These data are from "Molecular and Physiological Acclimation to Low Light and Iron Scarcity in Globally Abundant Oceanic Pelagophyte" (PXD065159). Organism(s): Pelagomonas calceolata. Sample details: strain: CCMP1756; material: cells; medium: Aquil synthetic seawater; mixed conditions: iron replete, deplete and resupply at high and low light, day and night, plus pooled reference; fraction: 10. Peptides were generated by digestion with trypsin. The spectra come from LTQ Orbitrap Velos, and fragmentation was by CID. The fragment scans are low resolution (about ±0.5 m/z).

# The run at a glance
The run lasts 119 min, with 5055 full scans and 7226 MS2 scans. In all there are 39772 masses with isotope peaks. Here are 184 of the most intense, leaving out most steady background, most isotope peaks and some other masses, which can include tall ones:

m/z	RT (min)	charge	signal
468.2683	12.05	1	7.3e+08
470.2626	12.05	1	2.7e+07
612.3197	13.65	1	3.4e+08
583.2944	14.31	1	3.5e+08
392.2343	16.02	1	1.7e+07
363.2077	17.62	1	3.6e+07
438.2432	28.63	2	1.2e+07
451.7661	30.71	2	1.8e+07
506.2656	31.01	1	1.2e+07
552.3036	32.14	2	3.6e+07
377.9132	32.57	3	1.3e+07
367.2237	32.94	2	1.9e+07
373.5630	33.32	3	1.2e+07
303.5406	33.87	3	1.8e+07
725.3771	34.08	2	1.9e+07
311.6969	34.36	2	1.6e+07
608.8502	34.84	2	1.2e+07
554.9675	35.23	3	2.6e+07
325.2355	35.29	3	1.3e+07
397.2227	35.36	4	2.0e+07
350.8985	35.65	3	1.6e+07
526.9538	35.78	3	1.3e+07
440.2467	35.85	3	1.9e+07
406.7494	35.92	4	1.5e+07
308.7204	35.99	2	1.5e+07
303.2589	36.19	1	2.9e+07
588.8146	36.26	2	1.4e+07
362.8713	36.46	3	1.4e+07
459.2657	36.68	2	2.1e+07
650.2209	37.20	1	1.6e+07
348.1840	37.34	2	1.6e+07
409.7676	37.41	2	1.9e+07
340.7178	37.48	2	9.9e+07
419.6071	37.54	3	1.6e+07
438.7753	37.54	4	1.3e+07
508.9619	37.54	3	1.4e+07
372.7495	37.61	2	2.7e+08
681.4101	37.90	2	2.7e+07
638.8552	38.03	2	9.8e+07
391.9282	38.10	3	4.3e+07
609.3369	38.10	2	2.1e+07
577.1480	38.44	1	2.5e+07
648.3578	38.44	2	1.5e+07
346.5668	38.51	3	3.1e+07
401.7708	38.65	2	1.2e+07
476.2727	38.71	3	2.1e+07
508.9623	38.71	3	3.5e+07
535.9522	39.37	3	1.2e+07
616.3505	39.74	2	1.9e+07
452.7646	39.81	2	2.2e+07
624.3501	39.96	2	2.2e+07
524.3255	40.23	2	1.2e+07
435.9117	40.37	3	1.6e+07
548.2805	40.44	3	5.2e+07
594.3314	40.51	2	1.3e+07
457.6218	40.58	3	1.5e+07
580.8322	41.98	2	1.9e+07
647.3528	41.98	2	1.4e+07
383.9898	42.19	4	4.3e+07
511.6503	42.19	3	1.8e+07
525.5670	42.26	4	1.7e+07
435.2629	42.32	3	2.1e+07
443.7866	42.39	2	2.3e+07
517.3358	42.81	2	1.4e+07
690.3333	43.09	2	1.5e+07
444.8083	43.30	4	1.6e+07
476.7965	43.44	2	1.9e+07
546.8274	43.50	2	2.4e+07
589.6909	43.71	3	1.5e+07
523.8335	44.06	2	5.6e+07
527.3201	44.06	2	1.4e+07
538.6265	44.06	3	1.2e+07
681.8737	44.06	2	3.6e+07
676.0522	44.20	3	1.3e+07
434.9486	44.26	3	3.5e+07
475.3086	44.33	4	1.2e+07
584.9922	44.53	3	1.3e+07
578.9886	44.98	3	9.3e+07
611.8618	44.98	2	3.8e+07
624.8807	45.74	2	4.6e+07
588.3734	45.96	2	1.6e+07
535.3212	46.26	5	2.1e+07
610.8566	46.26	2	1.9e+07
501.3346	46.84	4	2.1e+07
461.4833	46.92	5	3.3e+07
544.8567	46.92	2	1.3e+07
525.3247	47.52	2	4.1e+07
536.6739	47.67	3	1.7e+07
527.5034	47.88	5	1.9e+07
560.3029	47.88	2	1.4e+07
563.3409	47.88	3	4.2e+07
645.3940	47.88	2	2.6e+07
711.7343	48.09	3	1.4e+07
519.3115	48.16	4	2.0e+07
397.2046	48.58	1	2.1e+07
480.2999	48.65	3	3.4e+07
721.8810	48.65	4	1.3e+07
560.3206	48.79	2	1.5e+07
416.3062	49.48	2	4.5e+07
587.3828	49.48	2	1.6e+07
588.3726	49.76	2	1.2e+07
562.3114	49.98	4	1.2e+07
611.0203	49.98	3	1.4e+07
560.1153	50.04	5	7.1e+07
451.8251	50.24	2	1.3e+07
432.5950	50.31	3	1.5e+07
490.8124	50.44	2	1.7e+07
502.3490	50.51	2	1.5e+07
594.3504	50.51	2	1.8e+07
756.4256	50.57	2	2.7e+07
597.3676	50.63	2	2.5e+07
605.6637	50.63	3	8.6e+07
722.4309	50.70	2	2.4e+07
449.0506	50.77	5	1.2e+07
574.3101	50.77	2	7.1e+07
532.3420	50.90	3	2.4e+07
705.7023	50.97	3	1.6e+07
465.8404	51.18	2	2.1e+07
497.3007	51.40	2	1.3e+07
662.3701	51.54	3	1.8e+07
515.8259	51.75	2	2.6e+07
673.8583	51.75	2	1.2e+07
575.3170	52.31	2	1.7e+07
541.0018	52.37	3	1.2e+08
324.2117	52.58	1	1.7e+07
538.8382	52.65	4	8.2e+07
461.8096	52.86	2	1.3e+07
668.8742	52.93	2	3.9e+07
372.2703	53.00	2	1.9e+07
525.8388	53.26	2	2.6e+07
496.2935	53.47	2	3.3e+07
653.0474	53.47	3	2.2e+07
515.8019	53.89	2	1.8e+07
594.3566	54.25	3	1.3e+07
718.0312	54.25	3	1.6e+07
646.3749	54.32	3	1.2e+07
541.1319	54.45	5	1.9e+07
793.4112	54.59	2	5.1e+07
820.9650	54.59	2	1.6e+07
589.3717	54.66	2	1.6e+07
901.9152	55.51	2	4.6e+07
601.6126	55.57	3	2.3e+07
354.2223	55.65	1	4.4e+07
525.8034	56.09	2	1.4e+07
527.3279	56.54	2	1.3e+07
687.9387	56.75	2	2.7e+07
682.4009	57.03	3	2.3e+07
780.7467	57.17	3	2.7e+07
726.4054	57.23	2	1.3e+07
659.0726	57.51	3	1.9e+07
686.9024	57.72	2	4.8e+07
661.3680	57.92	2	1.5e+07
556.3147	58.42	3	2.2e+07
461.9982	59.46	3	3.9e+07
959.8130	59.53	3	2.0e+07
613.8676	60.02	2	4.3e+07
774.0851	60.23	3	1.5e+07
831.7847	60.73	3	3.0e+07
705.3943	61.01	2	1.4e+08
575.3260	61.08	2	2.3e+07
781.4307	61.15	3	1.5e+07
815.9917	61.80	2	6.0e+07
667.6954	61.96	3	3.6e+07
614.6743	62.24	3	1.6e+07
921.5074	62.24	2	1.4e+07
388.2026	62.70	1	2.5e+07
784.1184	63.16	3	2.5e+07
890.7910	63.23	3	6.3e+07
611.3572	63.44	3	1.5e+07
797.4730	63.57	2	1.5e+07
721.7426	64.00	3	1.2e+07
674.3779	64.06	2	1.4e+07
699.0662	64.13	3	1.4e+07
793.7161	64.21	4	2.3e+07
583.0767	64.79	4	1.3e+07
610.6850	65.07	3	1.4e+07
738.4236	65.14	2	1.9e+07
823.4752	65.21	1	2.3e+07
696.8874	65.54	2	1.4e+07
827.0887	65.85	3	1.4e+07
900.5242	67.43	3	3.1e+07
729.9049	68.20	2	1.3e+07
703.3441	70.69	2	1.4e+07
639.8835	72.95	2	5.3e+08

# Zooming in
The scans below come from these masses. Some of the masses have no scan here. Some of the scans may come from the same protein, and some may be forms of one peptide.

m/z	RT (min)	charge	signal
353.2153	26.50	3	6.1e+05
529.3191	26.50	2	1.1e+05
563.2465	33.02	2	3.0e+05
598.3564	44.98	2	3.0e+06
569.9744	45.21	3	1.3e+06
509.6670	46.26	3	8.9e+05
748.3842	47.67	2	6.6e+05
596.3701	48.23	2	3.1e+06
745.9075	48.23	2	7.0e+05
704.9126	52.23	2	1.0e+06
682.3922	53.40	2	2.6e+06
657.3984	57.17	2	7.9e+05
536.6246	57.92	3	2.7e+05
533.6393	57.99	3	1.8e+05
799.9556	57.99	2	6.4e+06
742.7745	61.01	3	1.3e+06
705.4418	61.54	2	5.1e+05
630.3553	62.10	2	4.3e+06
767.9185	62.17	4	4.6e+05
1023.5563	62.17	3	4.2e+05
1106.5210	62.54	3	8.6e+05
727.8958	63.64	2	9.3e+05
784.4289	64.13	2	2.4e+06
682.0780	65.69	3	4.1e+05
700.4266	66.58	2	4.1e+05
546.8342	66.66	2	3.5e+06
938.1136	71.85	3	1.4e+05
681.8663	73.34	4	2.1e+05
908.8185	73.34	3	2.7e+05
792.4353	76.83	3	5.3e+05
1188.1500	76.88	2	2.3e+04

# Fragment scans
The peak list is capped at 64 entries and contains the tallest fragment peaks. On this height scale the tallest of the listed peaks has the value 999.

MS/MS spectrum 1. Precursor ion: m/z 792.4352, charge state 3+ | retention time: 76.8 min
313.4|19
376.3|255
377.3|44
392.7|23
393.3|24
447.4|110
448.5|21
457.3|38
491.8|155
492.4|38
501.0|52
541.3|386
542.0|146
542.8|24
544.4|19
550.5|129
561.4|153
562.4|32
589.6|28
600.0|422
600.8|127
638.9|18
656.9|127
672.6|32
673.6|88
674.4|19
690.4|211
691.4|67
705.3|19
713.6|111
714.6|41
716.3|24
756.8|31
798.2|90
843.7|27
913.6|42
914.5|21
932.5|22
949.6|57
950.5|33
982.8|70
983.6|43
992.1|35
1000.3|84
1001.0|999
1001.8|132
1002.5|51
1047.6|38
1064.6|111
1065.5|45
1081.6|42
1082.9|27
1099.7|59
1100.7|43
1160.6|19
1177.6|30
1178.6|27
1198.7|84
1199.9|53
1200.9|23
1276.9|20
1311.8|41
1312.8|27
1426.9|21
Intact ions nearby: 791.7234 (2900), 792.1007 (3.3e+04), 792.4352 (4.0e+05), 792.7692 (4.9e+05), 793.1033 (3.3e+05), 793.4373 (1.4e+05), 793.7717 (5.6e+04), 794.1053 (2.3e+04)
Annotated peaks: b17²⁺ = 1001.0; b10²⁺ = 600.0; b9-H2O²⁺ = 541.3; y1 = 376.3; y4 = 690.4; y3 = 561.4; b9²⁺ = 550.5; b11²⁺ = 656.9; b5 = 713.6; y7 = 1064.6; y2 = 447.4; b10 = 1198.7; y4 M+1 = 691.4; b9 = 1099.7; y6 = 949.6; b10 M+1 = 1199.9; y7 M+1 = 1065.5; y1 M+1 = 377.3; b9 M+1 = 1100.7; b9-H2O = 1081.6; b7 = 913.6; b5 M+1 = 714.6; b11 = 1311.8; y7-NH3 = 1047.6; y6 M+1 = 950.5; y3 M+1 = 562.4; y8 = 1177.6; b11 M+1 = 1312.8; b14²⁺ = 843.7; y8 M+1 = 1178.6; y6-NH3 = 932.5; y2 M+1 = 448.5; b12 = 1426.9; b7 M+1 = 914.5
Peptide matches:
1. [+229.1629]-ALADLAESVVLDC[+57.0215]VENAK[+229.1629] [99%]
From: Uncharacterized protein (PCAL00307_LOCUS5797, A0A7S3ZQA9)

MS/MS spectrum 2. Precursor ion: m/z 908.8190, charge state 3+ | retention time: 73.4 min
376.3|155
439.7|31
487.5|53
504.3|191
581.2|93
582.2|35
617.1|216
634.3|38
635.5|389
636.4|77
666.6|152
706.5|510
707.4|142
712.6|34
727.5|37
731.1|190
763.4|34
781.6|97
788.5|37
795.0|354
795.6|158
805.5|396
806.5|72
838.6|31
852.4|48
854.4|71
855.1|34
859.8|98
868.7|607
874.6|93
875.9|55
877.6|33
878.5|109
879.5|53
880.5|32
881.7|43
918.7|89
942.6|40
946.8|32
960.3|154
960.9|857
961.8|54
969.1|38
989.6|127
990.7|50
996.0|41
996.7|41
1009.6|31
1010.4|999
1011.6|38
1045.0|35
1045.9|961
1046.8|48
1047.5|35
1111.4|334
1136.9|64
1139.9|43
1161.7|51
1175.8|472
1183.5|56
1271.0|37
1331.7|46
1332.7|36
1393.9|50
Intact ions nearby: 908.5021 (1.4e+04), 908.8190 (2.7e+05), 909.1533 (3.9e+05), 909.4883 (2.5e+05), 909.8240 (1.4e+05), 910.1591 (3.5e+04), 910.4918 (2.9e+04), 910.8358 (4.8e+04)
Annotated peaks: b17²⁺ = 1010.4; b18²⁺ or y17²⁺ = 1045.9; b16²⁺ = 960.9; b14²⁺ = 868.7; y4 = 706.5; y5 = 805.5; y3 = 635.5; b13²⁺ = 795.0; b19²⁺ = 1111.4; b10²⁺ = 617.1; y2 = 504.3; b12²⁺ = 731.1; y1 = 376.3; b11²⁺ = 666.6; y4 M+1 = 707.4; y7 = 989.6; b6 = 878.5; b14-H2O²⁺ = 859.8; b9²⁺ = 581.2; y6 = 918.7; y3 M+1 = 636.4; y5 M+1 = 806.5; b6 M+1 = 879.5; b9 = 1161.7; y7 M+1 = 990.7; y10 = 1393.9; b11 = 1331.7; b4 = 634.3; y5-NH3 = 788.5; b11 M+1 = 1332.7; b5 = 763.4
Peptide matches:
1. [+229.1629]-VAPHEDPADAVEQFALVAMQK[+229.1629] [99%]
From: Uncharacterized protein (PECAL_2P06750, A0A8J2S8K7)

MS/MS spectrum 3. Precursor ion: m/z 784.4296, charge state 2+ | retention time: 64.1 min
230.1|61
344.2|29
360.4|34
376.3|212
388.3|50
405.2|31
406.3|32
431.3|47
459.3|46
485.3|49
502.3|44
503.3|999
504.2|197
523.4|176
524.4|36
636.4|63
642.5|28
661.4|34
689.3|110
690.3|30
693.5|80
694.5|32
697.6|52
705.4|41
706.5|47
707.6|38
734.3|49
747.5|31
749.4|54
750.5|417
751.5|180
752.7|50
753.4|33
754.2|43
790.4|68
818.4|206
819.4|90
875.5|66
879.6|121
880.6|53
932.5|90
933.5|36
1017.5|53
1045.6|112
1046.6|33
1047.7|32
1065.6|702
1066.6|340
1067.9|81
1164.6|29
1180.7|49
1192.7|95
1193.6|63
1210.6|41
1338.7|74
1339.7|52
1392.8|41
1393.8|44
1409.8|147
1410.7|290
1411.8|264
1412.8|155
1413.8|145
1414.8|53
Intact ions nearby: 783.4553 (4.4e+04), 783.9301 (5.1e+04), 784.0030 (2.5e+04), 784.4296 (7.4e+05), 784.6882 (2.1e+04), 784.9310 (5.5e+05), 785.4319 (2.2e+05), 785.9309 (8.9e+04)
Annotated peaks: b3 = 503.3; y7 = 1065.6; y5 = 750.5; y7 M+1 = 1066.6; y1 = 376.3; b5 = 818.4; b3 M+1 = 504.2; y5 M+1 = 751.5; y2 = 523.4; y6 = 879.6; b8 = 1045.6; b4 = 689.3; b9 = 1192.7; b7 = 932.5; b5 M+1 = 819.4; y4 = 693.5; a5 = 790.4; b6 = 875.5; y3 = 636.4; b9 M+1 = 1193.6; y6 M+1 = 880.6; a8 = 1017.5; b2 = 388.3; b3-H2O = 485.3; y8 = 1180.7; y2 M+1 = 524.4; b7 M+1 = 933.5; a4 = 661.4; a2 = 360.4; b8 M+1 = 1046.6; y4 M+1 = 694.5; b4 M+1 = 690.3; a9 = 1164.6
Peptide matches:
1. [+229.1629]-GTDWEGGLFK[+229.1629] [99%]
From: SUMO-conjugating enzyme UBC9 (PCAL00307_LOCUS11927, A0A7S3ZX43)

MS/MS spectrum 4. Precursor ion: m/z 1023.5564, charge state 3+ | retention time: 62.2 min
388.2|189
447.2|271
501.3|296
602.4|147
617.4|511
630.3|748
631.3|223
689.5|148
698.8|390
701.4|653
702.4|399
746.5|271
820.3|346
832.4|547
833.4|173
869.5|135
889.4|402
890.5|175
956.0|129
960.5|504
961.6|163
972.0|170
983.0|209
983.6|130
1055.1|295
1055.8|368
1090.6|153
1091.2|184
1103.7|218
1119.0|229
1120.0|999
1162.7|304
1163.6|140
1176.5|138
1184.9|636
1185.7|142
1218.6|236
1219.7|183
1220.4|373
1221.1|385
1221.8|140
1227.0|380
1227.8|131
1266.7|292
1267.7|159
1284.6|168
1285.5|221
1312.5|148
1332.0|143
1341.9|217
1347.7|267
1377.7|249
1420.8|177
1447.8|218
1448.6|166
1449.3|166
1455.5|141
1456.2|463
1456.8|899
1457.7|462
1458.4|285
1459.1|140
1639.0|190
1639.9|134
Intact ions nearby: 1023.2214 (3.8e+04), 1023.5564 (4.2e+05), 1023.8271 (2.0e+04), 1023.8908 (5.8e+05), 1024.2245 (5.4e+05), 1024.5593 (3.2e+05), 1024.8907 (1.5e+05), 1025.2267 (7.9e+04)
Annotated peaks: b4 = 630.3; b5 = 701.4; y19²⁺ = 1184.9; b6 = 832.4; y4 = 617.4; b8 = 960.5; b7 = 889.4; b20²⁺ = 1227.0; y20²⁺ = 1220.4; b3 = 501.3; y16²⁺ = 1055.1; y7 = 1266.7; y5 = 746.5; y2 = 447.2; b23²⁺ = 1347.7; b12 = 1218.6; y18²⁺ = 1119.0; b4 M+1 = 631.3; y6 = 1103.7; y14²⁺ = 983.0; y10 = 1639.0; b2 = 388.2; b12 M+1 = 1219.7; b7 M+1 = 890.5; b6 M+1 = 833.4; y21²⁺ = 1284.6; b8 M+1 = 961.6; y7 M+1 = 1267.7; y17²⁺ = 1090.6; a4 = 602.4; y11²⁺ = 869.5; y10 M+1 = 1639.9
Peptide matches:
1. [+229.1629]-SALEAMGASGGGIVNEEYK[+229.1629]EGLAK[+229.1629] [99%]
From: Uncharacterized protein (PCAL00307_LOCUS5797, A0A7S3ZQA9)

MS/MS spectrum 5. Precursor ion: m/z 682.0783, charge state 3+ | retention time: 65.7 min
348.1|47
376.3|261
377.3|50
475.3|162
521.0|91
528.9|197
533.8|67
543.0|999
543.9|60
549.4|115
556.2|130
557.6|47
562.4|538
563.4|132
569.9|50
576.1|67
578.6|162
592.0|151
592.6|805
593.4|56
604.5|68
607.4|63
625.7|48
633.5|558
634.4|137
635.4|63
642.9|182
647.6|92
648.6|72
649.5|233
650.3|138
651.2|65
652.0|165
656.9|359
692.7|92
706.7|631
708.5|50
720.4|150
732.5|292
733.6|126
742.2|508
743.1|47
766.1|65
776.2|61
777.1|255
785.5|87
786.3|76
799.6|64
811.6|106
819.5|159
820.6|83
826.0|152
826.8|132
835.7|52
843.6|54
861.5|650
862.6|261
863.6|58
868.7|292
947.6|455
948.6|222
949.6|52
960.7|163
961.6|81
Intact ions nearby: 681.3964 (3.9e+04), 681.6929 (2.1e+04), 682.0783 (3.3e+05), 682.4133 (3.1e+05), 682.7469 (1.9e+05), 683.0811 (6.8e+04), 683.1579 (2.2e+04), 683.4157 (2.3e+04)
Annotated peaks: b7²⁺ = 543.0; b8²⁺ = 592.6; y6 = 861.5; b10²⁺ = 706.7; y4 = 633.5; y3 = 562.4; b11²⁺ = 742.2; b6 = 947.6; b9²⁺ = 656.9; y5 = 732.5; y1 = 376.3; y6 M+1 = 862.6; b6 M+1 = 948.6; y7 = 960.7; y2 = 475.3; b5 = 819.5; b13-H2O²⁺ = 826.0; b4 = 720.4; y4 M+1 = 634.4; y3 M+1 = 563.4; y5 M+1 = 733.6; y8²⁺ = 549.4; b12²⁺ = 785.5; b5 M+1 = 820.6; y7 M+1 = 961.6; b7-H2O²⁺ = 533.8; b3 = 607.4; y6-H2O = 843.6; y1 M+1 = 377.3
Peptide matches:
1. [+229.1629]-LYTLVQHVEVASVK[+229.1629] [99%]
From: 60S ribosomal protein L31 (PCAL00307_LOCUS6499, A0A6U1KMU7)

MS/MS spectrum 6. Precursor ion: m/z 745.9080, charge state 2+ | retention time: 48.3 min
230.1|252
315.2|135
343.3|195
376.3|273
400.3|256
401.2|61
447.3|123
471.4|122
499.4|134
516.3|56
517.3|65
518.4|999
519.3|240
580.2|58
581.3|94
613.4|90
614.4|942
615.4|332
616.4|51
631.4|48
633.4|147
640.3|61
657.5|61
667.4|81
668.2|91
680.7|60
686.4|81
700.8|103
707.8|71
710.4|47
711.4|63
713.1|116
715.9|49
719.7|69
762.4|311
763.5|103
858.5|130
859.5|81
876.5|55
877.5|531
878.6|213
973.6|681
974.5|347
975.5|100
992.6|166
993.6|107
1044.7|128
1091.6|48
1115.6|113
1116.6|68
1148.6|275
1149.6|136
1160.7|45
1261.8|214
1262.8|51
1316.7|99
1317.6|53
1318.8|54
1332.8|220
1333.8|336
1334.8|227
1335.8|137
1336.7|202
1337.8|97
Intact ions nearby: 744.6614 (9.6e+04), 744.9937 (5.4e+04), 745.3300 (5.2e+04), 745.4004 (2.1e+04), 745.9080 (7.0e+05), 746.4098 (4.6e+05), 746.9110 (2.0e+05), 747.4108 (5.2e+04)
Annotated peaks: y3 = 518.4; b4 = 614.4; b7 = 973.6; y6 = 877.5; b7 M+1 = 974.5; b4 M+1 = 615.4; y5 = 762.4; y9 = 1148.6; y1 = 376.3; b2 = 400.3; y3 M+1 = 519.3; y6 M+1 = 878.6; b1 = 343.3; y7 = 992.6; y4 = 633.4; y9 M+1 = 1149.6; a1 = 315.2; b3 = 499.4; b6 = 858.5; b8 = 1044.7; y2 = 447.3; a3 = 471.4; b9 = 1115.6; y7 M+1 = 993.6; y5 M+1 = 763.5; b9 M+1 = 1116.6; b5-H2O = 711.4; b2 M+1 = 401.2; y8 = 1091.6
Peptide matches:
1. [+229.1629]-LGVDDEDAAK[+229.1629] [99%]
From: Uncharacterized protein (PCAL00307_LOCUS5797, A0A7S3ZQA9)

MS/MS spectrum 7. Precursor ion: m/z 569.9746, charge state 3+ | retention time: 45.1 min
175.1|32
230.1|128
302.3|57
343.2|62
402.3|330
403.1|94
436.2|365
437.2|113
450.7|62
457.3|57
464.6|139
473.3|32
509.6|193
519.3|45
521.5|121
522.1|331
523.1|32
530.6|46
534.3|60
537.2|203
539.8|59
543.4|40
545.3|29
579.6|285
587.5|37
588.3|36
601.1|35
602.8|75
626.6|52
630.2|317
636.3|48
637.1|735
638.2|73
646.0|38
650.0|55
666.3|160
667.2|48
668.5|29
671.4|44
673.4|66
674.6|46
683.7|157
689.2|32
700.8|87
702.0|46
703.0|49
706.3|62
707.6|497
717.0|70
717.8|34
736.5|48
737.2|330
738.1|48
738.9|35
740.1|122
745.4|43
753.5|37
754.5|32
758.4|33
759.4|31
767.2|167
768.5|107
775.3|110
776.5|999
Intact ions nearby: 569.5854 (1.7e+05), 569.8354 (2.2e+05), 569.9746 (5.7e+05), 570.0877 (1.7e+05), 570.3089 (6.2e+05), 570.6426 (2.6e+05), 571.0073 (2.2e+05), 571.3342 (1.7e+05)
Annotated peaks: b7²⁺ = 637.1; y3 = 436.2; b5²⁺ = 522.1; b6²⁺ = 579.6; b9²⁺ = 767.2; y5 = 666.3; y9²⁺ = 683.7; b4²⁺ = 464.6; y3 M+1 = 437.2; b1 = 343.2; b2 = 457.3; y5 M+1 = 667.2; y1 = 175.1
Peptide matches:
1. [+229.1629]-LNLK[+229.1629]DDDC[+57.0215]TR [90%]
From: Uncharacterized protein (PCAL00307_LOCUS5797, A0A7S3ZQA9)

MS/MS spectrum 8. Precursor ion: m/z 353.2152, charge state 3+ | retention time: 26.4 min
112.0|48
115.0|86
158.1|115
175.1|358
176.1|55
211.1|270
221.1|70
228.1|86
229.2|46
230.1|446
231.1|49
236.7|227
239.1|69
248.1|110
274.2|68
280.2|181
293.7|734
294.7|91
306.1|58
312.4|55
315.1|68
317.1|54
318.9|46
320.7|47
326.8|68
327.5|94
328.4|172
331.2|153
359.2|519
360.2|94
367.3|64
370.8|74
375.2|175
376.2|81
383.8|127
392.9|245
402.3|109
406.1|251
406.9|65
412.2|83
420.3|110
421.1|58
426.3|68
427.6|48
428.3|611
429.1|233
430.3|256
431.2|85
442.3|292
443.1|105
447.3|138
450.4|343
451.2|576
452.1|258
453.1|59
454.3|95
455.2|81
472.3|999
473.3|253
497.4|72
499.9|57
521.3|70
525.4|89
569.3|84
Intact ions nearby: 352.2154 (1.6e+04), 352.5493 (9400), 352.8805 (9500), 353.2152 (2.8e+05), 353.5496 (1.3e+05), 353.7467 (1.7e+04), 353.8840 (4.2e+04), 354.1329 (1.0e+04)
Annotated peaks: y4 = 472.3; b3²⁺ = 293.7; b1 = 359.2; y1 = 175.1; b6²⁺ = 442.3; b2 = 430.3; y4 M+1 = 473.3; b5²⁺ = 392.9; y4²⁺ = 236.7; y3 = 375.2; a1 = 331.2; y1-NH3 = 158.1; a2 = 402.3; b1 M+1 = 360.2; b2 M+1 = 431.2; b3-NH3 = 569.3; b2-H2O = 412.2; y2 = 274.2
Peptide matches:
1. [+229.1629]-EARPTVR [95%]
From: lipoyl(octanoyl) transferase (PECAL_1P34780, A0A8J2SI24)

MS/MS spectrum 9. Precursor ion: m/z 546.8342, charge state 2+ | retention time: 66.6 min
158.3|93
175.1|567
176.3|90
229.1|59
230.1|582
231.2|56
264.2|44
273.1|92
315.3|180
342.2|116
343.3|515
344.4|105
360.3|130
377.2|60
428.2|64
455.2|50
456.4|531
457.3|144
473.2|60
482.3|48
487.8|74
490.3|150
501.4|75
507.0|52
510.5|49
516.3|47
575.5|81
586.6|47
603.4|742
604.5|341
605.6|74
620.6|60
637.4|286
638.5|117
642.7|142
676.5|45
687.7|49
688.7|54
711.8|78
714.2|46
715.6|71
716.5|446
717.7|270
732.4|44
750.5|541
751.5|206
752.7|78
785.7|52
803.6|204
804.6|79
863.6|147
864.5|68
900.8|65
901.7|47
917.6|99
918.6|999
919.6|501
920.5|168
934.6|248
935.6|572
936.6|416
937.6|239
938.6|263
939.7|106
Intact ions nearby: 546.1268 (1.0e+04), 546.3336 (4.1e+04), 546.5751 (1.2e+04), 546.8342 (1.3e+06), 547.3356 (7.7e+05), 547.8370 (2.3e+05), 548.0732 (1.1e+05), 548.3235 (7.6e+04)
Annotated peaks: b6 = 918.6; b3 = 603.4; y1 = 175.1; y6 = 750.5; b2 = 456.4; b1 = 343.3; b6 M+1 = 919.6; b4 = 716.5; b3 M+1 = 604.5; y5 = 637.4; b4 M+1 = 717.7; y6 M+1 = 751.5; b5 = 803.6; a1 = 315.3; y4 = 490.3; b2 M+1 = 457.3; y3-NH3 = 360.3; y5 M+1 = 638.5; y2-NH3 = 273.1; a3 = 575.5; b5 M+1 = 804.6; y3 = 377.2; y4-NH3 = 473.2; y6-H2O = 732.4
Peptide matches:
1. [+229.1629]-LLFLSDR [99%]
From: Uncharacterized protein (PCAL00307_LOCUS5797, A0A7S3ZQA9)

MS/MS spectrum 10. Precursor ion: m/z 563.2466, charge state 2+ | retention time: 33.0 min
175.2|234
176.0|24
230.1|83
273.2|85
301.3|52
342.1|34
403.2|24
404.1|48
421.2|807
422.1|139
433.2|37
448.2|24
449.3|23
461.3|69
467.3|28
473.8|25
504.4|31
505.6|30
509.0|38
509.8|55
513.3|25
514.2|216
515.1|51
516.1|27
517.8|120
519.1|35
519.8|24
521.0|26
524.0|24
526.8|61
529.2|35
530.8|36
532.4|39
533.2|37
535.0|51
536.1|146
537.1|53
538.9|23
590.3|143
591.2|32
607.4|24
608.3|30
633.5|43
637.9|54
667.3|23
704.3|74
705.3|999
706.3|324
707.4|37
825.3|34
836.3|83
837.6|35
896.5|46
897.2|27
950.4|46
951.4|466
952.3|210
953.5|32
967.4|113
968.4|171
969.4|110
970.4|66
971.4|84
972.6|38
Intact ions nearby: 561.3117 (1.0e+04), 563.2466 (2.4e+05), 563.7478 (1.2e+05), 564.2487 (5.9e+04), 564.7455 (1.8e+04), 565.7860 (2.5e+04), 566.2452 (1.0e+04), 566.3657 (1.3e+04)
Annotated peaks: b4 = 705.3; y3 = 421.2; b6 = 951.4; b4 M+1 = 706.3; y1 = 175.2; b6 M+1 = 952.3; y4 = 536.1; b3 = 590.3; y3 M+1 = 422.1; a1 = 273.2; b5 = 836.3; b2 = 461.3; y4 M+1 = 537.1; b1 = 301.3; a2 = 433.2; y6 = 825.3; b3 M+1 = 591.2; y3-H2O = 403.2
Peptide matches:
1. [+229.1629]-AC[+57.0215]EDMDR [99%]
From: Uncharacterized protein (PCAL00307_LOCUS5797, A0A7S3ZQA9)

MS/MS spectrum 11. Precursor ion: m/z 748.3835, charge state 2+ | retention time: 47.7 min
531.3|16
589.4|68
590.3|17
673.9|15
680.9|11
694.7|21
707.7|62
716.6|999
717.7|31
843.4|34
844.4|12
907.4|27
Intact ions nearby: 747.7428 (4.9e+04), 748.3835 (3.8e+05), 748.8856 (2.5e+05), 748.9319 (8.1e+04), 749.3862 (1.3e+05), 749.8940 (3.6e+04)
Annotated peaks: y5 = 589.4; b6 = 907.4; y5 M+1 = 590.3; b3 = 531.3
Peptide matches:
1. [+229.1629]-TAEM[+15.9949]NDLTSLR [60%]
2. something else [40%]
From: Uncharacterized protein (PCAL00307_LOCUS5797, A0A7S3ZQA9), if the peptide is right

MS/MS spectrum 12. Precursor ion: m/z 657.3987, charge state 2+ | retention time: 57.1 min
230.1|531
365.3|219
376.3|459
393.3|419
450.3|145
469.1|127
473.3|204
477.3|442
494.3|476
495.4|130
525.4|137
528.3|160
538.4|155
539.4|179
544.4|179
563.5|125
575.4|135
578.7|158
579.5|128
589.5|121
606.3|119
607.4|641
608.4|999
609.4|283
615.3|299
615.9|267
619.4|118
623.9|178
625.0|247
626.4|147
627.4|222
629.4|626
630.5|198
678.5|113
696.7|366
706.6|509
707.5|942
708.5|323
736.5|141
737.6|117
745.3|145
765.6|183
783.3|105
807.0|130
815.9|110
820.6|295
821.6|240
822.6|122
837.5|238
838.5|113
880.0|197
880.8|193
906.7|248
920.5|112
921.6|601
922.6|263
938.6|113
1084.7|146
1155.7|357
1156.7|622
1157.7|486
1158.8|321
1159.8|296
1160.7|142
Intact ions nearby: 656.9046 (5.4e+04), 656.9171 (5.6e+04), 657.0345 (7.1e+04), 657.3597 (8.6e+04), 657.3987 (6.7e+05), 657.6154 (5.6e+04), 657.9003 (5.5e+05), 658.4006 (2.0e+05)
Annotated peaks: y3 = 608.4; y4 = 707.5; b3 = 607.4; y6 = 921.6; b4 = 706.6; b2 = 494.3; y1 = 376.3; y2 = 477.3; b1 = 393.3; y4 M+1 = 708.5; y5 = 820.6; y3 M+1 = 609.4; y6 M+1 = 922.6; b5 = 837.5; a1 = 365.3; b2 M+1 = 495.4; b3-H2O = 589.5; b5 M+1 = 838.5; b6 = 938.6; b6-H2O = 920.5
Peptide matches:
1. [+229.1629]-YTLVMTK[+229.1629] [99%]
From: HMG box domain-containing protein (PECAL_4P11600, A0A8J2WYT3)

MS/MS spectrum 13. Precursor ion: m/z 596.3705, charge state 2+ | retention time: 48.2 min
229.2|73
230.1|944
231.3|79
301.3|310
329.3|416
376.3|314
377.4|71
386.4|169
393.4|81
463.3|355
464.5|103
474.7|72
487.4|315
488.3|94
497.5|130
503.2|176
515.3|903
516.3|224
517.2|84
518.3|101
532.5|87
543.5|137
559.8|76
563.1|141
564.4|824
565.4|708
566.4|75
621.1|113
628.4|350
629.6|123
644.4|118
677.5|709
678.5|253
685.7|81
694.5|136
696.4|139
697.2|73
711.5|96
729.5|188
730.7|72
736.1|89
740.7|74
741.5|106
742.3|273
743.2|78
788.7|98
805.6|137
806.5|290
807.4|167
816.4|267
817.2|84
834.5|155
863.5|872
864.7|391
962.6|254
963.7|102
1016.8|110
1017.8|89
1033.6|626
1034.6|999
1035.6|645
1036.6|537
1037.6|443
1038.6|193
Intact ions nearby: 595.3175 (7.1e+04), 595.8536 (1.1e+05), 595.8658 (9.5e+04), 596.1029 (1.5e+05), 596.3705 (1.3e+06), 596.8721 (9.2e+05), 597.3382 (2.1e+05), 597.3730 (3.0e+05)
Annotated peaks: b3 = 515.3; y6 = 863.5; y3 = 564.4; y4 = 677.5; b1 = 329.3; y6 M+1 = 864.7; y2 = 463.3; b4 = 628.4; a3 = 487.4; y1 = 376.3; a1 = 301.3; y5 = 806.5; b6 = 816.4; y4 M+1 = 678.5; b3 M+1 = 516.3; b5 = 729.5; b2 = 386.4; y5 M+1 = 807.4; b4 M+1 = 629.6; b5-H2O = 711.5; b6 M+1 = 817.2; b5 M+1 = 730.7; y1 M+1 = 377.4
Peptide matches:
1. [+229.1629]-VGELTSK[+229.1629] [99%]
From: Uncharacterized protein (PCAL00307_LOCUS5797, A0A7S3ZQA9)

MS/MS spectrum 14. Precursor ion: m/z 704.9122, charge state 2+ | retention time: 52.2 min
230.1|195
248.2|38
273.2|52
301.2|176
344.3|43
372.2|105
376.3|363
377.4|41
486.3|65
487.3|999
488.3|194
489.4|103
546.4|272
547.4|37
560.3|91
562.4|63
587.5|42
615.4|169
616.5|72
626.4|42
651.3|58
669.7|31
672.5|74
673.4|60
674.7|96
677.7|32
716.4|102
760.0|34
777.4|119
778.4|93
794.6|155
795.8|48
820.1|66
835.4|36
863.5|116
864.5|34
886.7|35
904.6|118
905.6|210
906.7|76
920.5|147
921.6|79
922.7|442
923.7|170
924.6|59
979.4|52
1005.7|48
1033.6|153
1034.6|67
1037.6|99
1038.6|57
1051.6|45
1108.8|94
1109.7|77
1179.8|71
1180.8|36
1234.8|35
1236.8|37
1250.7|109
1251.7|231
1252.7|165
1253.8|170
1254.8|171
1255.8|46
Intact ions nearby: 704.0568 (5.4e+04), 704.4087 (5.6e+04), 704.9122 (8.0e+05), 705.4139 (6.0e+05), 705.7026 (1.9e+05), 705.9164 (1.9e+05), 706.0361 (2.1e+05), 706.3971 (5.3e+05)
Annotated peaks: b3 = 487.3; y6 = 922.7; y1 = 376.3; y3 = 546.4; y6-NH3 = 905.6; b3 M+1 = 488.3; b1 = 301.2; y6 M+1 = 923.7; b4 = 615.4; y5 = 794.6; b8 = 1033.6; b7 = 920.5; y5-NH3 = 777.4; y6-H2O = 904.6; b6 = 863.5; b2 = 372.2; y2 = 489.4; b5 = 716.4; y7 = 1037.6; y8 = 1108.8; b7 M+1 = 921.6; y8 M+1 = 1109.7; y6-NH3 M+1 = 906.7; b4 M+1 = 616.5; b8 M+1 = 1034.6; y7 M+1 = 1038.6; a1 = 273.2; a8 = 1005.7; y5 M+1 = 795.8; a2 = 344.3; y1 M+1 = 377.4; y3 M+1 = 547.4; a6 = 835.4; b6 M+1 = 864.5
Peptide matches:
1. [+229.1629]-AADQTFGIK[+229.1629] [99%]
From: ZC3H15/TMA46 family C-terminal domain-containing protein (PECAL_4P14150, A0A8J2STK5)

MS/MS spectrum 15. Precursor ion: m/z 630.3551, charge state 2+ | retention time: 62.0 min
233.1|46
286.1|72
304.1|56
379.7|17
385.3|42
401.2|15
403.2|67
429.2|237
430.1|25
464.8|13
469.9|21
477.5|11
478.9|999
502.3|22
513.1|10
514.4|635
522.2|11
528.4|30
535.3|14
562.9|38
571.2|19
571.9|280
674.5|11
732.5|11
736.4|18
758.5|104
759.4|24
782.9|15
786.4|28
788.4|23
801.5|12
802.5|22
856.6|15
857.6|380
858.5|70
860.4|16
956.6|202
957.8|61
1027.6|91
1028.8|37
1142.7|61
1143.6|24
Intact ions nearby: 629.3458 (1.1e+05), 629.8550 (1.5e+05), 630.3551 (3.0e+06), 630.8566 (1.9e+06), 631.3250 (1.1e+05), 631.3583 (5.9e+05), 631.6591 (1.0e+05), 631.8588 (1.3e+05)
Annotated peaks: b6 = 857.6; b7 = 956.6; b5 = 758.5; b8 = 1027.6; y3-H2O = 286.1; b6 M+1 = 858.5; y4 = 403.2; b9 = 1142.7; b7 M+1 = 957.8; y3 = 304.1; y2 = 233.1; y4-H2O = 385.3; b8 M+1 = 1028.8; b3 = 528.4; b9 M+1 = 1143.6; b5 M+1 = 759.4; y5 = 502.3
Peptide matches:
1. [+229.1629]-GLQTEVVADV [99%]
From: 60S ribosomal protein L31 (PCAL00307_LOCUS6499, A0A6U1KMU7)

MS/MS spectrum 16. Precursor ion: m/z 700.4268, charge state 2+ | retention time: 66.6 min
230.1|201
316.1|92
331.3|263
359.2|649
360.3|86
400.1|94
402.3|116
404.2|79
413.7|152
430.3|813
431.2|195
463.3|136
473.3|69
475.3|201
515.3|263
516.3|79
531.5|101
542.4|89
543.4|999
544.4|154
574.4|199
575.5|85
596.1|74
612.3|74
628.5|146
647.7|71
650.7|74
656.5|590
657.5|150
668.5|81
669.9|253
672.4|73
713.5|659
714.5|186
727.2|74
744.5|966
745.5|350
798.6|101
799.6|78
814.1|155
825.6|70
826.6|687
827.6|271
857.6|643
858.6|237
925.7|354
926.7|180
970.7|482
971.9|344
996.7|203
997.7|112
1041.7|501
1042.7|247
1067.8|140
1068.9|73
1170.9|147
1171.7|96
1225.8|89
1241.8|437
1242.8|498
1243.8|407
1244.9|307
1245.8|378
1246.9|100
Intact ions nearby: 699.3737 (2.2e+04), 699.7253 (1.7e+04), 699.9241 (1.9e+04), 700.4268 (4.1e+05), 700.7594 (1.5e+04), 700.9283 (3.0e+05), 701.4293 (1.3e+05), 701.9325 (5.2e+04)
Annotated peaks: b3 = 543.4; y8 = 744.5; b2 = 430.3; b6 = 826.6; b5 = 713.5; b1 = 359.2; y9 = 857.6; b4 = 656.5; y11 = 1041.7; y10 = 970.7; b7 = 925.7; y8 M+1 = 745.5; y10 M+1 = 971.9; b6 M+1 = 827.6; a1 = 331.3; a3 = 515.3; y11 M+1 = 1042.7; y9 M+1 = 858.6; b8 = 996.7; y5 = 475.3; y6 = 574.4; b2 M+1 = 431.2; b5 M+1 = 714.5; b7 M+1 = 926.7; b3 M+1 = 544.4; b4 M+1 = 657.5; a4 = 628.5; b9 = 1067.8; a2 = 402.3; b8 M+1 = 997.7; a6 = 798.6; y3-NH3 = 316.1; b11 = 1225.8; b1 M+1 = 360.3; y6 M+1 = 575.5; y4 = 404.2; b9 M+1 = 1068.9
Peptide matches:
1. [+229.1629]-EALLGLVAATGR [99%]
From: Ribosome assembly protein 3 (PCAL00307_LOCUS18876, A0A7S4A4J8)

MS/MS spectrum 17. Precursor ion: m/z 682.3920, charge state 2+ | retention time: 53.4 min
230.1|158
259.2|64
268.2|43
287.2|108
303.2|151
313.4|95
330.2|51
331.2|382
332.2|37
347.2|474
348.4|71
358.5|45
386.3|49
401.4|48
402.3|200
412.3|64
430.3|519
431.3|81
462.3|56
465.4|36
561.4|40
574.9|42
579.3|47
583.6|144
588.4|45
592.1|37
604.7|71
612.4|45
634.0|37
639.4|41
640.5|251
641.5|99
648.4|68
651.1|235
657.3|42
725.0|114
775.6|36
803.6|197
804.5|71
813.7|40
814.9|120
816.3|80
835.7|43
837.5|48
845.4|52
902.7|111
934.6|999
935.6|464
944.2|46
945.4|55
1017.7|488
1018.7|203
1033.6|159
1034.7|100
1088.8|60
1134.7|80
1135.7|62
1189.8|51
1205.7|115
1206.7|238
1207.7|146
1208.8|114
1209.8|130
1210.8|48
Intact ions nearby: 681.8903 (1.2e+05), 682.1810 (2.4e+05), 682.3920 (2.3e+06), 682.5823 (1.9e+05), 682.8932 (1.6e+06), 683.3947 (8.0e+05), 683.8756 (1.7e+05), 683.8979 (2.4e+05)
Annotated peaks: y8 = 934.6; b2 = 430.3; b7 = 1017.7; y3 = 347.2; y8 M+1 = 935.6; b1 = 331.2; b4 = 640.5; b7 M+1 = 1018.7; a2 = 402.3; b5 = 803.6; y9 = 1033.6; a1 = 303.2; b6 = 902.7; y9 M+1 = 1034.7; b4 M+1 = 641.5; b2 M+1 = 431.3; b5 M+1 = 804.5; b2-H2O = 412.3; y2-NH3 = 259.2; b8 = 1088.8; y4 = 462.3; y3-NH3 = 330.2; b9 = 1189.8; y7 = 837.5; a4 = 612.4; y5 = 561.4; a5 = 775.6
Peptide matches:
1. [+229.1629]-TVPIYVDATR [99%]
From: Uncharacterized protein (PCAL00307_LOCUS5797, A0A7S3ZQA9)

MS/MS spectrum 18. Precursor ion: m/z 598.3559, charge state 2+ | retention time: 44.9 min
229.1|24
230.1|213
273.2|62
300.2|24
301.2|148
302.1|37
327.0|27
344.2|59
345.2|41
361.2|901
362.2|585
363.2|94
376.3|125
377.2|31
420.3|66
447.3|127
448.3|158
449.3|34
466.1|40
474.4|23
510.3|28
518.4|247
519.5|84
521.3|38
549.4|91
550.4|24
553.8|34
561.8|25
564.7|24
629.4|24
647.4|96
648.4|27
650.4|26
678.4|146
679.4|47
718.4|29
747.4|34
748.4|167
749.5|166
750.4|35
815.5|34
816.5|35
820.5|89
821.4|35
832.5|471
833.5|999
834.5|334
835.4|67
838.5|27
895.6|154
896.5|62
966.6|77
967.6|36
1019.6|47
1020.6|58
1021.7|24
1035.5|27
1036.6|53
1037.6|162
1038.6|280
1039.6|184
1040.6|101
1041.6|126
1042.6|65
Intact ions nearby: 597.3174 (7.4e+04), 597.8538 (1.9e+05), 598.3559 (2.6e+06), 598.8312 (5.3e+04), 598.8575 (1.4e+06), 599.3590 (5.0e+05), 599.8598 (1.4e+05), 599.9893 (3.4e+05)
Annotated peaks: y3 = 518.4; y5 = 748.4; b2 = 448.3; y6 = 895.6; b1 = 301.2; b4 = 678.4; y2 = 447.3; y1 = 376.3; y4 = 647.4; b3 = 549.4; b6 = 820.5; y3 M+1 = 519.5; a2 = 420.3; a1 = 273.2; y6 M+1 = 896.5; b4 M+1 = 679.4; b6 M+1 = 821.4; b2 M+1 = 449.3; y1 M+1 = 377.2; y4 M+1 = 648.4; a4 = 650.4; y4-H2O = 629.4; b3 M+1 = 550.4
Peptide matches:
1. [+229.1629]-AFTEAAK[+229.1629] [95%]
From: Uncharacterized protein (PCAL00307_LOCUS5797, A0A7S3ZQA9)

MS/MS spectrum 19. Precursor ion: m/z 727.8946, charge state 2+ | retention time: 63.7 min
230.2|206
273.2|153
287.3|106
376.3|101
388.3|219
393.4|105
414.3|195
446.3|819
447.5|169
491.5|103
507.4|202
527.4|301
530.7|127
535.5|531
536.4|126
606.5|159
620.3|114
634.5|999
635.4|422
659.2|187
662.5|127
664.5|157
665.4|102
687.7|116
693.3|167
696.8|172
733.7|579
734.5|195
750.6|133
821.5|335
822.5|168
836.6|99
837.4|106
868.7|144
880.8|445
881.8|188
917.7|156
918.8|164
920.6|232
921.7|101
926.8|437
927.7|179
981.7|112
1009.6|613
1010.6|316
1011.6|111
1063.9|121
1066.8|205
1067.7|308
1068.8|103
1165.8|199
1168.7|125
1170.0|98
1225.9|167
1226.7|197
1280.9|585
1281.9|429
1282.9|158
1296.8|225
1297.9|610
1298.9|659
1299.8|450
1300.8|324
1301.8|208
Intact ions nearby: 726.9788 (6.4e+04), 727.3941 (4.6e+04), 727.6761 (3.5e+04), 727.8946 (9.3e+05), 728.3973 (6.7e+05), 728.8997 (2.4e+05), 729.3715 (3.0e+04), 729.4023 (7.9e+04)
Annotated peaks: b4 = 634.5; y4 = 446.3; b7 = 1009.6; b10 = 1280.9; b5 = 733.7; b3 = 535.5; b6 = 880.8; b10 M+1 = 1281.9; b4 M+1 = 635.4; y7 = 821.5; b7 M+1 = 1010.6; y9 = 1067.7; y8 = 920.6; b2 = 388.3; b8 = 1066.8; a3 = 507.4; b9 = 1165.8; b5 M+1 = 734.5; b6 M+1 = 881.8; y7 M+1 = 822.5; a4 = 606.5; y2-NH3 = 273.2; b3 M+1 = 536.4; y10 = 1168.7; b1 = 287.3; y9 M+1 = 1068.8; y8 M+1 = 921.7
Peptide matches:
1. [+229.1629]-GTFVVFEGVDR [99%]
From: Thymidylate kinase (PCAL00307_LOCUS8144, A0A7S3ZSS8)

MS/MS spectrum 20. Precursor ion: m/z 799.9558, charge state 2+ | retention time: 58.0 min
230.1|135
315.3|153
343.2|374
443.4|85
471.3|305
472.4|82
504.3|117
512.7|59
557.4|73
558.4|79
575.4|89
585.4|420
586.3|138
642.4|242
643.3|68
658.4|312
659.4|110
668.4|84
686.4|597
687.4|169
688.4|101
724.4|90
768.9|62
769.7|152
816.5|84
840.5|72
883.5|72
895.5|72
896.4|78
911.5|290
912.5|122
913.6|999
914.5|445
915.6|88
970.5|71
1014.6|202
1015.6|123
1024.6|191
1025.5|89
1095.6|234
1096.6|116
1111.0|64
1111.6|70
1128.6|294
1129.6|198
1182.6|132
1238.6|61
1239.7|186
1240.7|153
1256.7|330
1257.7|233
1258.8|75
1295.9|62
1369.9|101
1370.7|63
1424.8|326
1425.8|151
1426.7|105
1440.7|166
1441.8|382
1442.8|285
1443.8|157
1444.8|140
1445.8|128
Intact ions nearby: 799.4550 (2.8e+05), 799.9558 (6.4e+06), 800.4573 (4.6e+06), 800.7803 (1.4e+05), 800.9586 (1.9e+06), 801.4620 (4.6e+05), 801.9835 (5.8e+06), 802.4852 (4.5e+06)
Annotated peaks: y9 = 913.6; b4 = 686.4; y9 M+1 = 914.5; b3 = 585.4; b1 = 343.2; y12 = 1256.7; b12 = 1424.8; a4 = 658.4; b2 = 471.3; y11 = 1128.6; b7 = 911.5; b9 = 1095.6; y12 M+1 = 1257.7; y10 = 1014.6; y11 M+1 = 1129.6; b8 = 1024.6; y12-NH3 = 1239.7; b4 M+1 = 687.4; y12-NH3 M+1 = 1240.7; a1 = 315.3; b12 M+1 = 1425.8; b3 M+1 = 586.3; b10 = 1182.6; y10 M+1 = 1015.6; b7 M+1 = 912.5; y4 = 504.3; b9 M+1 = 1096.6; y6 = 688.4; y5 = 575.4; b8 M+1 = 1025.5; a2 = 443.4; b4-H2O = 668.4; y8 = 816.5; b2 M+1 = 472.4; y5-NH3 = 558.4; y9-NH3 = 896.4; y9-H2O = 895.5; a7 = 883.5; b6 = 840.5; y11-NH3 = 1111.6; b11 = 1295.9; y12-H2O = 1238.6
Peptide matches:
1. [+229.1629]-LQNTPGALASLER [99%]
From: Uncharacterized protein (PCAL00307_LOCUS5797, A0A7S3ZQA9)

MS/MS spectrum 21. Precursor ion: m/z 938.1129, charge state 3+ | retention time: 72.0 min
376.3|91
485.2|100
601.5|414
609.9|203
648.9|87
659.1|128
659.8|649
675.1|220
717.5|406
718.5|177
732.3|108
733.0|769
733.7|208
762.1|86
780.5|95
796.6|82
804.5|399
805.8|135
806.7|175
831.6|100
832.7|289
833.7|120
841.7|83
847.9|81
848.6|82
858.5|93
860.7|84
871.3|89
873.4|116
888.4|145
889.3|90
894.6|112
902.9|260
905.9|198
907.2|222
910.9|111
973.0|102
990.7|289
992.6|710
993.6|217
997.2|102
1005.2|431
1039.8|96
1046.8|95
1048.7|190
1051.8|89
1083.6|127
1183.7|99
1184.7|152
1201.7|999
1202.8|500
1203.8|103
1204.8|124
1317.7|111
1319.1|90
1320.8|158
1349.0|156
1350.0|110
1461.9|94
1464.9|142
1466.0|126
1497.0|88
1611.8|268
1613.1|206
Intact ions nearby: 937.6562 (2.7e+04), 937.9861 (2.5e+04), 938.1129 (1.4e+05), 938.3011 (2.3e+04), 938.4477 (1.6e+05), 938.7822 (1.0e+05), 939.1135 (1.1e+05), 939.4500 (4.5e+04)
Annotated peaks: y10 = 1201.7; b11²⁺ = 733.0; b7 = 992.6; y10 M+1 = 1202.8; b15²⁺ = 1005.2; y10²⁺ = 601.5; y6 = 717.5; y7 = 804.5; b6 = 832.7; y8 = 990.7; b12 = 1611.8; y11²⁺ = 675.1; b7 M+1 = 993.6; b16²⁺ = 1048.7; y6 M+1 = 718.5; b12²⁺ = 806.7; b11 = 1464.9; b11 M+1 = 1466.0; b6 M+1 = 833.7; b10 = 1317.7; y15²⁺ = 910.9; y10-H2O = 1183.7; b16-H2O²⁺ = 1039.8
Peptide matches:
1. [+229.1629]-TDTGEVC[+57.0215]PEVFFPNWSPTMNVR [90%]
From: UBC core domain-containing protein (PECAL_2P08470, A0A8J2S8U3)

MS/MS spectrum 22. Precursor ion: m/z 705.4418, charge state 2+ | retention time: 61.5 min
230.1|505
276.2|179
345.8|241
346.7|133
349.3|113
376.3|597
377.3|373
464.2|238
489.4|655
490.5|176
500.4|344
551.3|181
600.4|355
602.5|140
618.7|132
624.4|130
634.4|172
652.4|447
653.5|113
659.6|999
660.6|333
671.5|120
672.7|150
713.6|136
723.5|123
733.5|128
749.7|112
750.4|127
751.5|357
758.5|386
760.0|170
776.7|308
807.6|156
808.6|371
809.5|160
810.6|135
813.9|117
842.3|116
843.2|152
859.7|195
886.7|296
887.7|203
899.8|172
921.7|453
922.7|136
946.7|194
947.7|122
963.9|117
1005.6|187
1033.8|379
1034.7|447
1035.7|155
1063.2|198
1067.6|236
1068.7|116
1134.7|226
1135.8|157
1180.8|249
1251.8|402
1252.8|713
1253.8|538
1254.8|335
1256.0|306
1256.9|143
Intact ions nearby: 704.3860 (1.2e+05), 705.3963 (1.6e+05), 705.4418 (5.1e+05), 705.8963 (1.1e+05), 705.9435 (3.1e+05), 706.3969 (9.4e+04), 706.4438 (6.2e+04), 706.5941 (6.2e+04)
Annotated peaks: y4 = 659.6; y2 = 489.4; y1 = 376.3; b7 = 921.7; b4 = 652.4; b8 = 1034.7; y5 = 758.5; y8 = 1033.8; b6 = 808.6; b5 = 751.5; y4 M+1 = 660.6; b2 = 464.2; y6 = 859.7; y7 = 946.7; b3 = 551.3; y2 M+1 = 490.5; b4-H2O = 634.4; b6 M+1 = 809.5; b8 M+1 = 1035.7; y3 = 602.5; b7 M+1 = 922.7; a4 = 624.4; b5-H2O = 733.5; a5 = 723.5; y7 M+1 = 947.7; a1 = 349.3; b4 M+1 = 653.5
Peptide matches:
1. [+229.1629]-FSSTVGILK[+229.1629] [99%]
From: V-type proton ATPase subunit a (PECAL_4P08830, A0A8J2SIW2)

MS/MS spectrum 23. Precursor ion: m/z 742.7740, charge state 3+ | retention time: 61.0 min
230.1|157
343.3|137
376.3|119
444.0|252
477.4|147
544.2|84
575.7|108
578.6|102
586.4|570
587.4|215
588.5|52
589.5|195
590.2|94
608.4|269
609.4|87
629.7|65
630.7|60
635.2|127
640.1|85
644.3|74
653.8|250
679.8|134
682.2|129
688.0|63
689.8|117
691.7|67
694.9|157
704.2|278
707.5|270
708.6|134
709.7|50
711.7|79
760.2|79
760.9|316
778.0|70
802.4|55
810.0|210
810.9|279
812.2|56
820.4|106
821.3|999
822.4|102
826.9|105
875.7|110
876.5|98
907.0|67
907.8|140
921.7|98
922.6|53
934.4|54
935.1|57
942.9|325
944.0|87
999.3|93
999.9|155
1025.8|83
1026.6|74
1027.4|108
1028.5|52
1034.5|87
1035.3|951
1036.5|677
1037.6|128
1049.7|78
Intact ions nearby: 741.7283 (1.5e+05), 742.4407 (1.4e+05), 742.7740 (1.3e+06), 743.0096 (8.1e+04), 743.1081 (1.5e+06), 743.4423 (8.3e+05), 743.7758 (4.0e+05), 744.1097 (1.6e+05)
Annotated peaks: y10²⁺ = 821.3; b4 = 586.4; y13²⁺ = 942.9; b10²⁺ = 760.9; y8²⁺ or b9²⁺ = 704.2; y4 = 707.5; y3 = 608.4; b8²⁺ = 653.8; b4 M+1 = 587.4; b11²⁺ = 810.0; b7²⁺ = 589.5; y2 = 477.4; b1 = 343.3; y4 M+1 = 708.6; y1 = 376.3; b12²⁺ = 875.7; b6 = 820.4; y6 = 921.7; y3 M+1 = 609.4; y7 = 1049.7; y12²⁺ = 907.0; y10-H2O²⁺ = 812.2; y6 M+1 = 922.6
Peptide matches:
1. [+229.1629]-LAGDSFK[+229.1629]QTLVMTK[+229.1629] [99%]
From: HMG box domain-containing protein (PECAL_4P11600, A0A8J2WYT3)

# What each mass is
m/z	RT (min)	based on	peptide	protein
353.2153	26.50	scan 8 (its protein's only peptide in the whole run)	[+229.1629]-EARPTVR	lipoyl(octanoyl) transferase (A0A8J2SI24) (rests on one peptide)
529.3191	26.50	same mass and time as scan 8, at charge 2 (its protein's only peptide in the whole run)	[+229.1629]-EARPTVR	lipoyl(octanoyl) transferase (A0A8J2SI24) (rests on one peptide)
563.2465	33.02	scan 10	[+229.1629]-AC[+57.0215]EDMDR	Uncharacterized protein (A0A7S3ZQA9)
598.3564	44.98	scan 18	[+229.1629]-AFTEAAK[+229.1629]	Uncharacterized protein (A0A7S3ZQA9)
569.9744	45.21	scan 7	[+229.1629]-LNLK[+229.1629]DDDC[+57.0215]TR	Uncharacterized protein (A0A7S3ZQA9)
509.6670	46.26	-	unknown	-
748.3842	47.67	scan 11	[+229.1629]-TAEM[+15.9949]NDLTSLR (uncertain)	Uncharacterized protein (A0A7S3ZQA9), if the peptide is right
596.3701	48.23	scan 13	[+229.1629]-VGELTSK[+229.1629]	Uncharacterized protein (A0A7S3ZQA9)
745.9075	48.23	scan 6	[+229.1629]-LGVDDEDAAK[+229.1629]	Uncharacterized protein (A0A7S3ZQA9)
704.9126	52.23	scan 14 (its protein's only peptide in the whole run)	[+229.1629]-AADQTFGIK[+229.1629]	ZC3H15/TMA46 family C-terminal domain-containing protein (A0A8J2STK5) (rests on one peptide)
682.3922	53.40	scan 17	[+229.1629]-TVPIYVDATR	Uncharacterized protein (A0A7S3ZQA9)
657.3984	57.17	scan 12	[+229.1629]-YTLVMTK[+229.1629]	HMG box domain-containing protein (A0A8J2WYT3)
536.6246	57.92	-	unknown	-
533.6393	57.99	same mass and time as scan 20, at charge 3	[+229.1629]-LQNTPGALASLER	Uncharacterized protein (A0A7S3ZQA9)
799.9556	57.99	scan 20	[+229.1629]-LQNTPGALASLER	Uncharacterized protein (A0A7S3ZQA9)
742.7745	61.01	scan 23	[+229.1629]-LAGDSFK[+229.1629]QTLVMTK[+229.1629]	HMG box domain-containing protein (A0A8J2WYT3)
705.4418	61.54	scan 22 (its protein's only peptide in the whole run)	[+229.1629]-FSSTVGILK[+229.1629]	V-type proton ATPase subunit a (A0A8J2SIW2) (rests on one peptide)
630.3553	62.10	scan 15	[+229.1629]-GLQTEVVADV	60S ribosomal protein L31 (A0A6U1KMU7)
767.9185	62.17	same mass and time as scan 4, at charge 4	[+229.1629]-SALEAMGASGGGIVNEEYK[+229.1629]EGLAK[+229.1629]	Uncharacterized protein (A0A7S3ZQA9)
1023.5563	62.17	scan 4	[+229.1629]-SALEAMGASGGGIVNEEYK[+229.1629]EGLAK[+229.1629]	Uncharacterized protein (A0A7S3ZQA9)
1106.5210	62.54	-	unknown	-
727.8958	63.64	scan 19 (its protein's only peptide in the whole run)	[+229.1629]-GTFVVFEGVDR	Thymidylate kinase (A0A7S3ZSS8) (rests on one peptide)
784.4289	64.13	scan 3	[+229.1629]-GTDWEGGLFK[+229.1629]	SUMO-conjugating enzyme UBC9 (A0A7S3ZX43)
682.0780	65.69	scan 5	[+229.1629]-LYTLVQHVEVASVK[+229.1629]	60S ribosomal protein L31 (A0A6U1KMU7)
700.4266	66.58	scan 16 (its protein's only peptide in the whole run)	[+229.1629]-EALLGLVAATGR	Ribosome assembly protein 3 (A0A7S4A4J8) (rests on one peptide)
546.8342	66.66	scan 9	[+229.1629]-LLFLSDR	Uncharacterized protein (A0A7S3ZQA9)
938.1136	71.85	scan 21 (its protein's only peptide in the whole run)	[+229.1629]-TDTGEVC[+57.0215]PEVFFPNWSPTMNVR	UBC core domain-containing protein (A0A8J2S8U3) (rests on one peptide)
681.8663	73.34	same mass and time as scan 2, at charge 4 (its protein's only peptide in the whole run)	[+229.1629]-VAPHEDPADAVEQFALVAMQK[+229.1629]	Uncharacterized protein (A0A8J2S8K7) (rests on one peptide)
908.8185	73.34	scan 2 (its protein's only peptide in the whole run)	[+229.1629]-VAPHEDPADAVEQFALVAMQK[+229.1629]	Uncharacterized protein (A0A8J2S8K7) (rests on one peptide)
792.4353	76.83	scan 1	[+229.1629]-ALADLAESVVLDC[+57.0215]VENAK[+229.1629]	Uncharacterized protein (A0A7S3ZQA9)
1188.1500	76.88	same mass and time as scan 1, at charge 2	[+229.1629]-ALADLAESVVLDC[+57.0215]VENAK[+229.1629]	Uncharacterized protein (A0A7S3ZQA9)

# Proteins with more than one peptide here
- Scans 1, 4, 6, 7, 9, 10, 13, 17, 18 and 20: 10 peptides of Uncharacterized protein (PCAL00307_LOCUS5797, A0A7S3ZQA9). These scans cover residues 67-73, 240-246, 315-324, 373-382, 442-454, 626-649, 654-670, 949-966 and 977-983 of its 1038 residues. Scan 11 may belong here too.
- Scans 5 and 15: 2 peptides of 60S ribosomal protein L31 (PCAL00307_LOCUS6499, A0A6U1KMU7). These scans cover residues 93-116 of its 116 residues.
- Scans 12 and 23: 2 peptides of HMG box domain-containing protein (PECAL_4P11600, A0A8J2WYT3). These scans cover residues 88-101 and 181-187 of its 214 residues.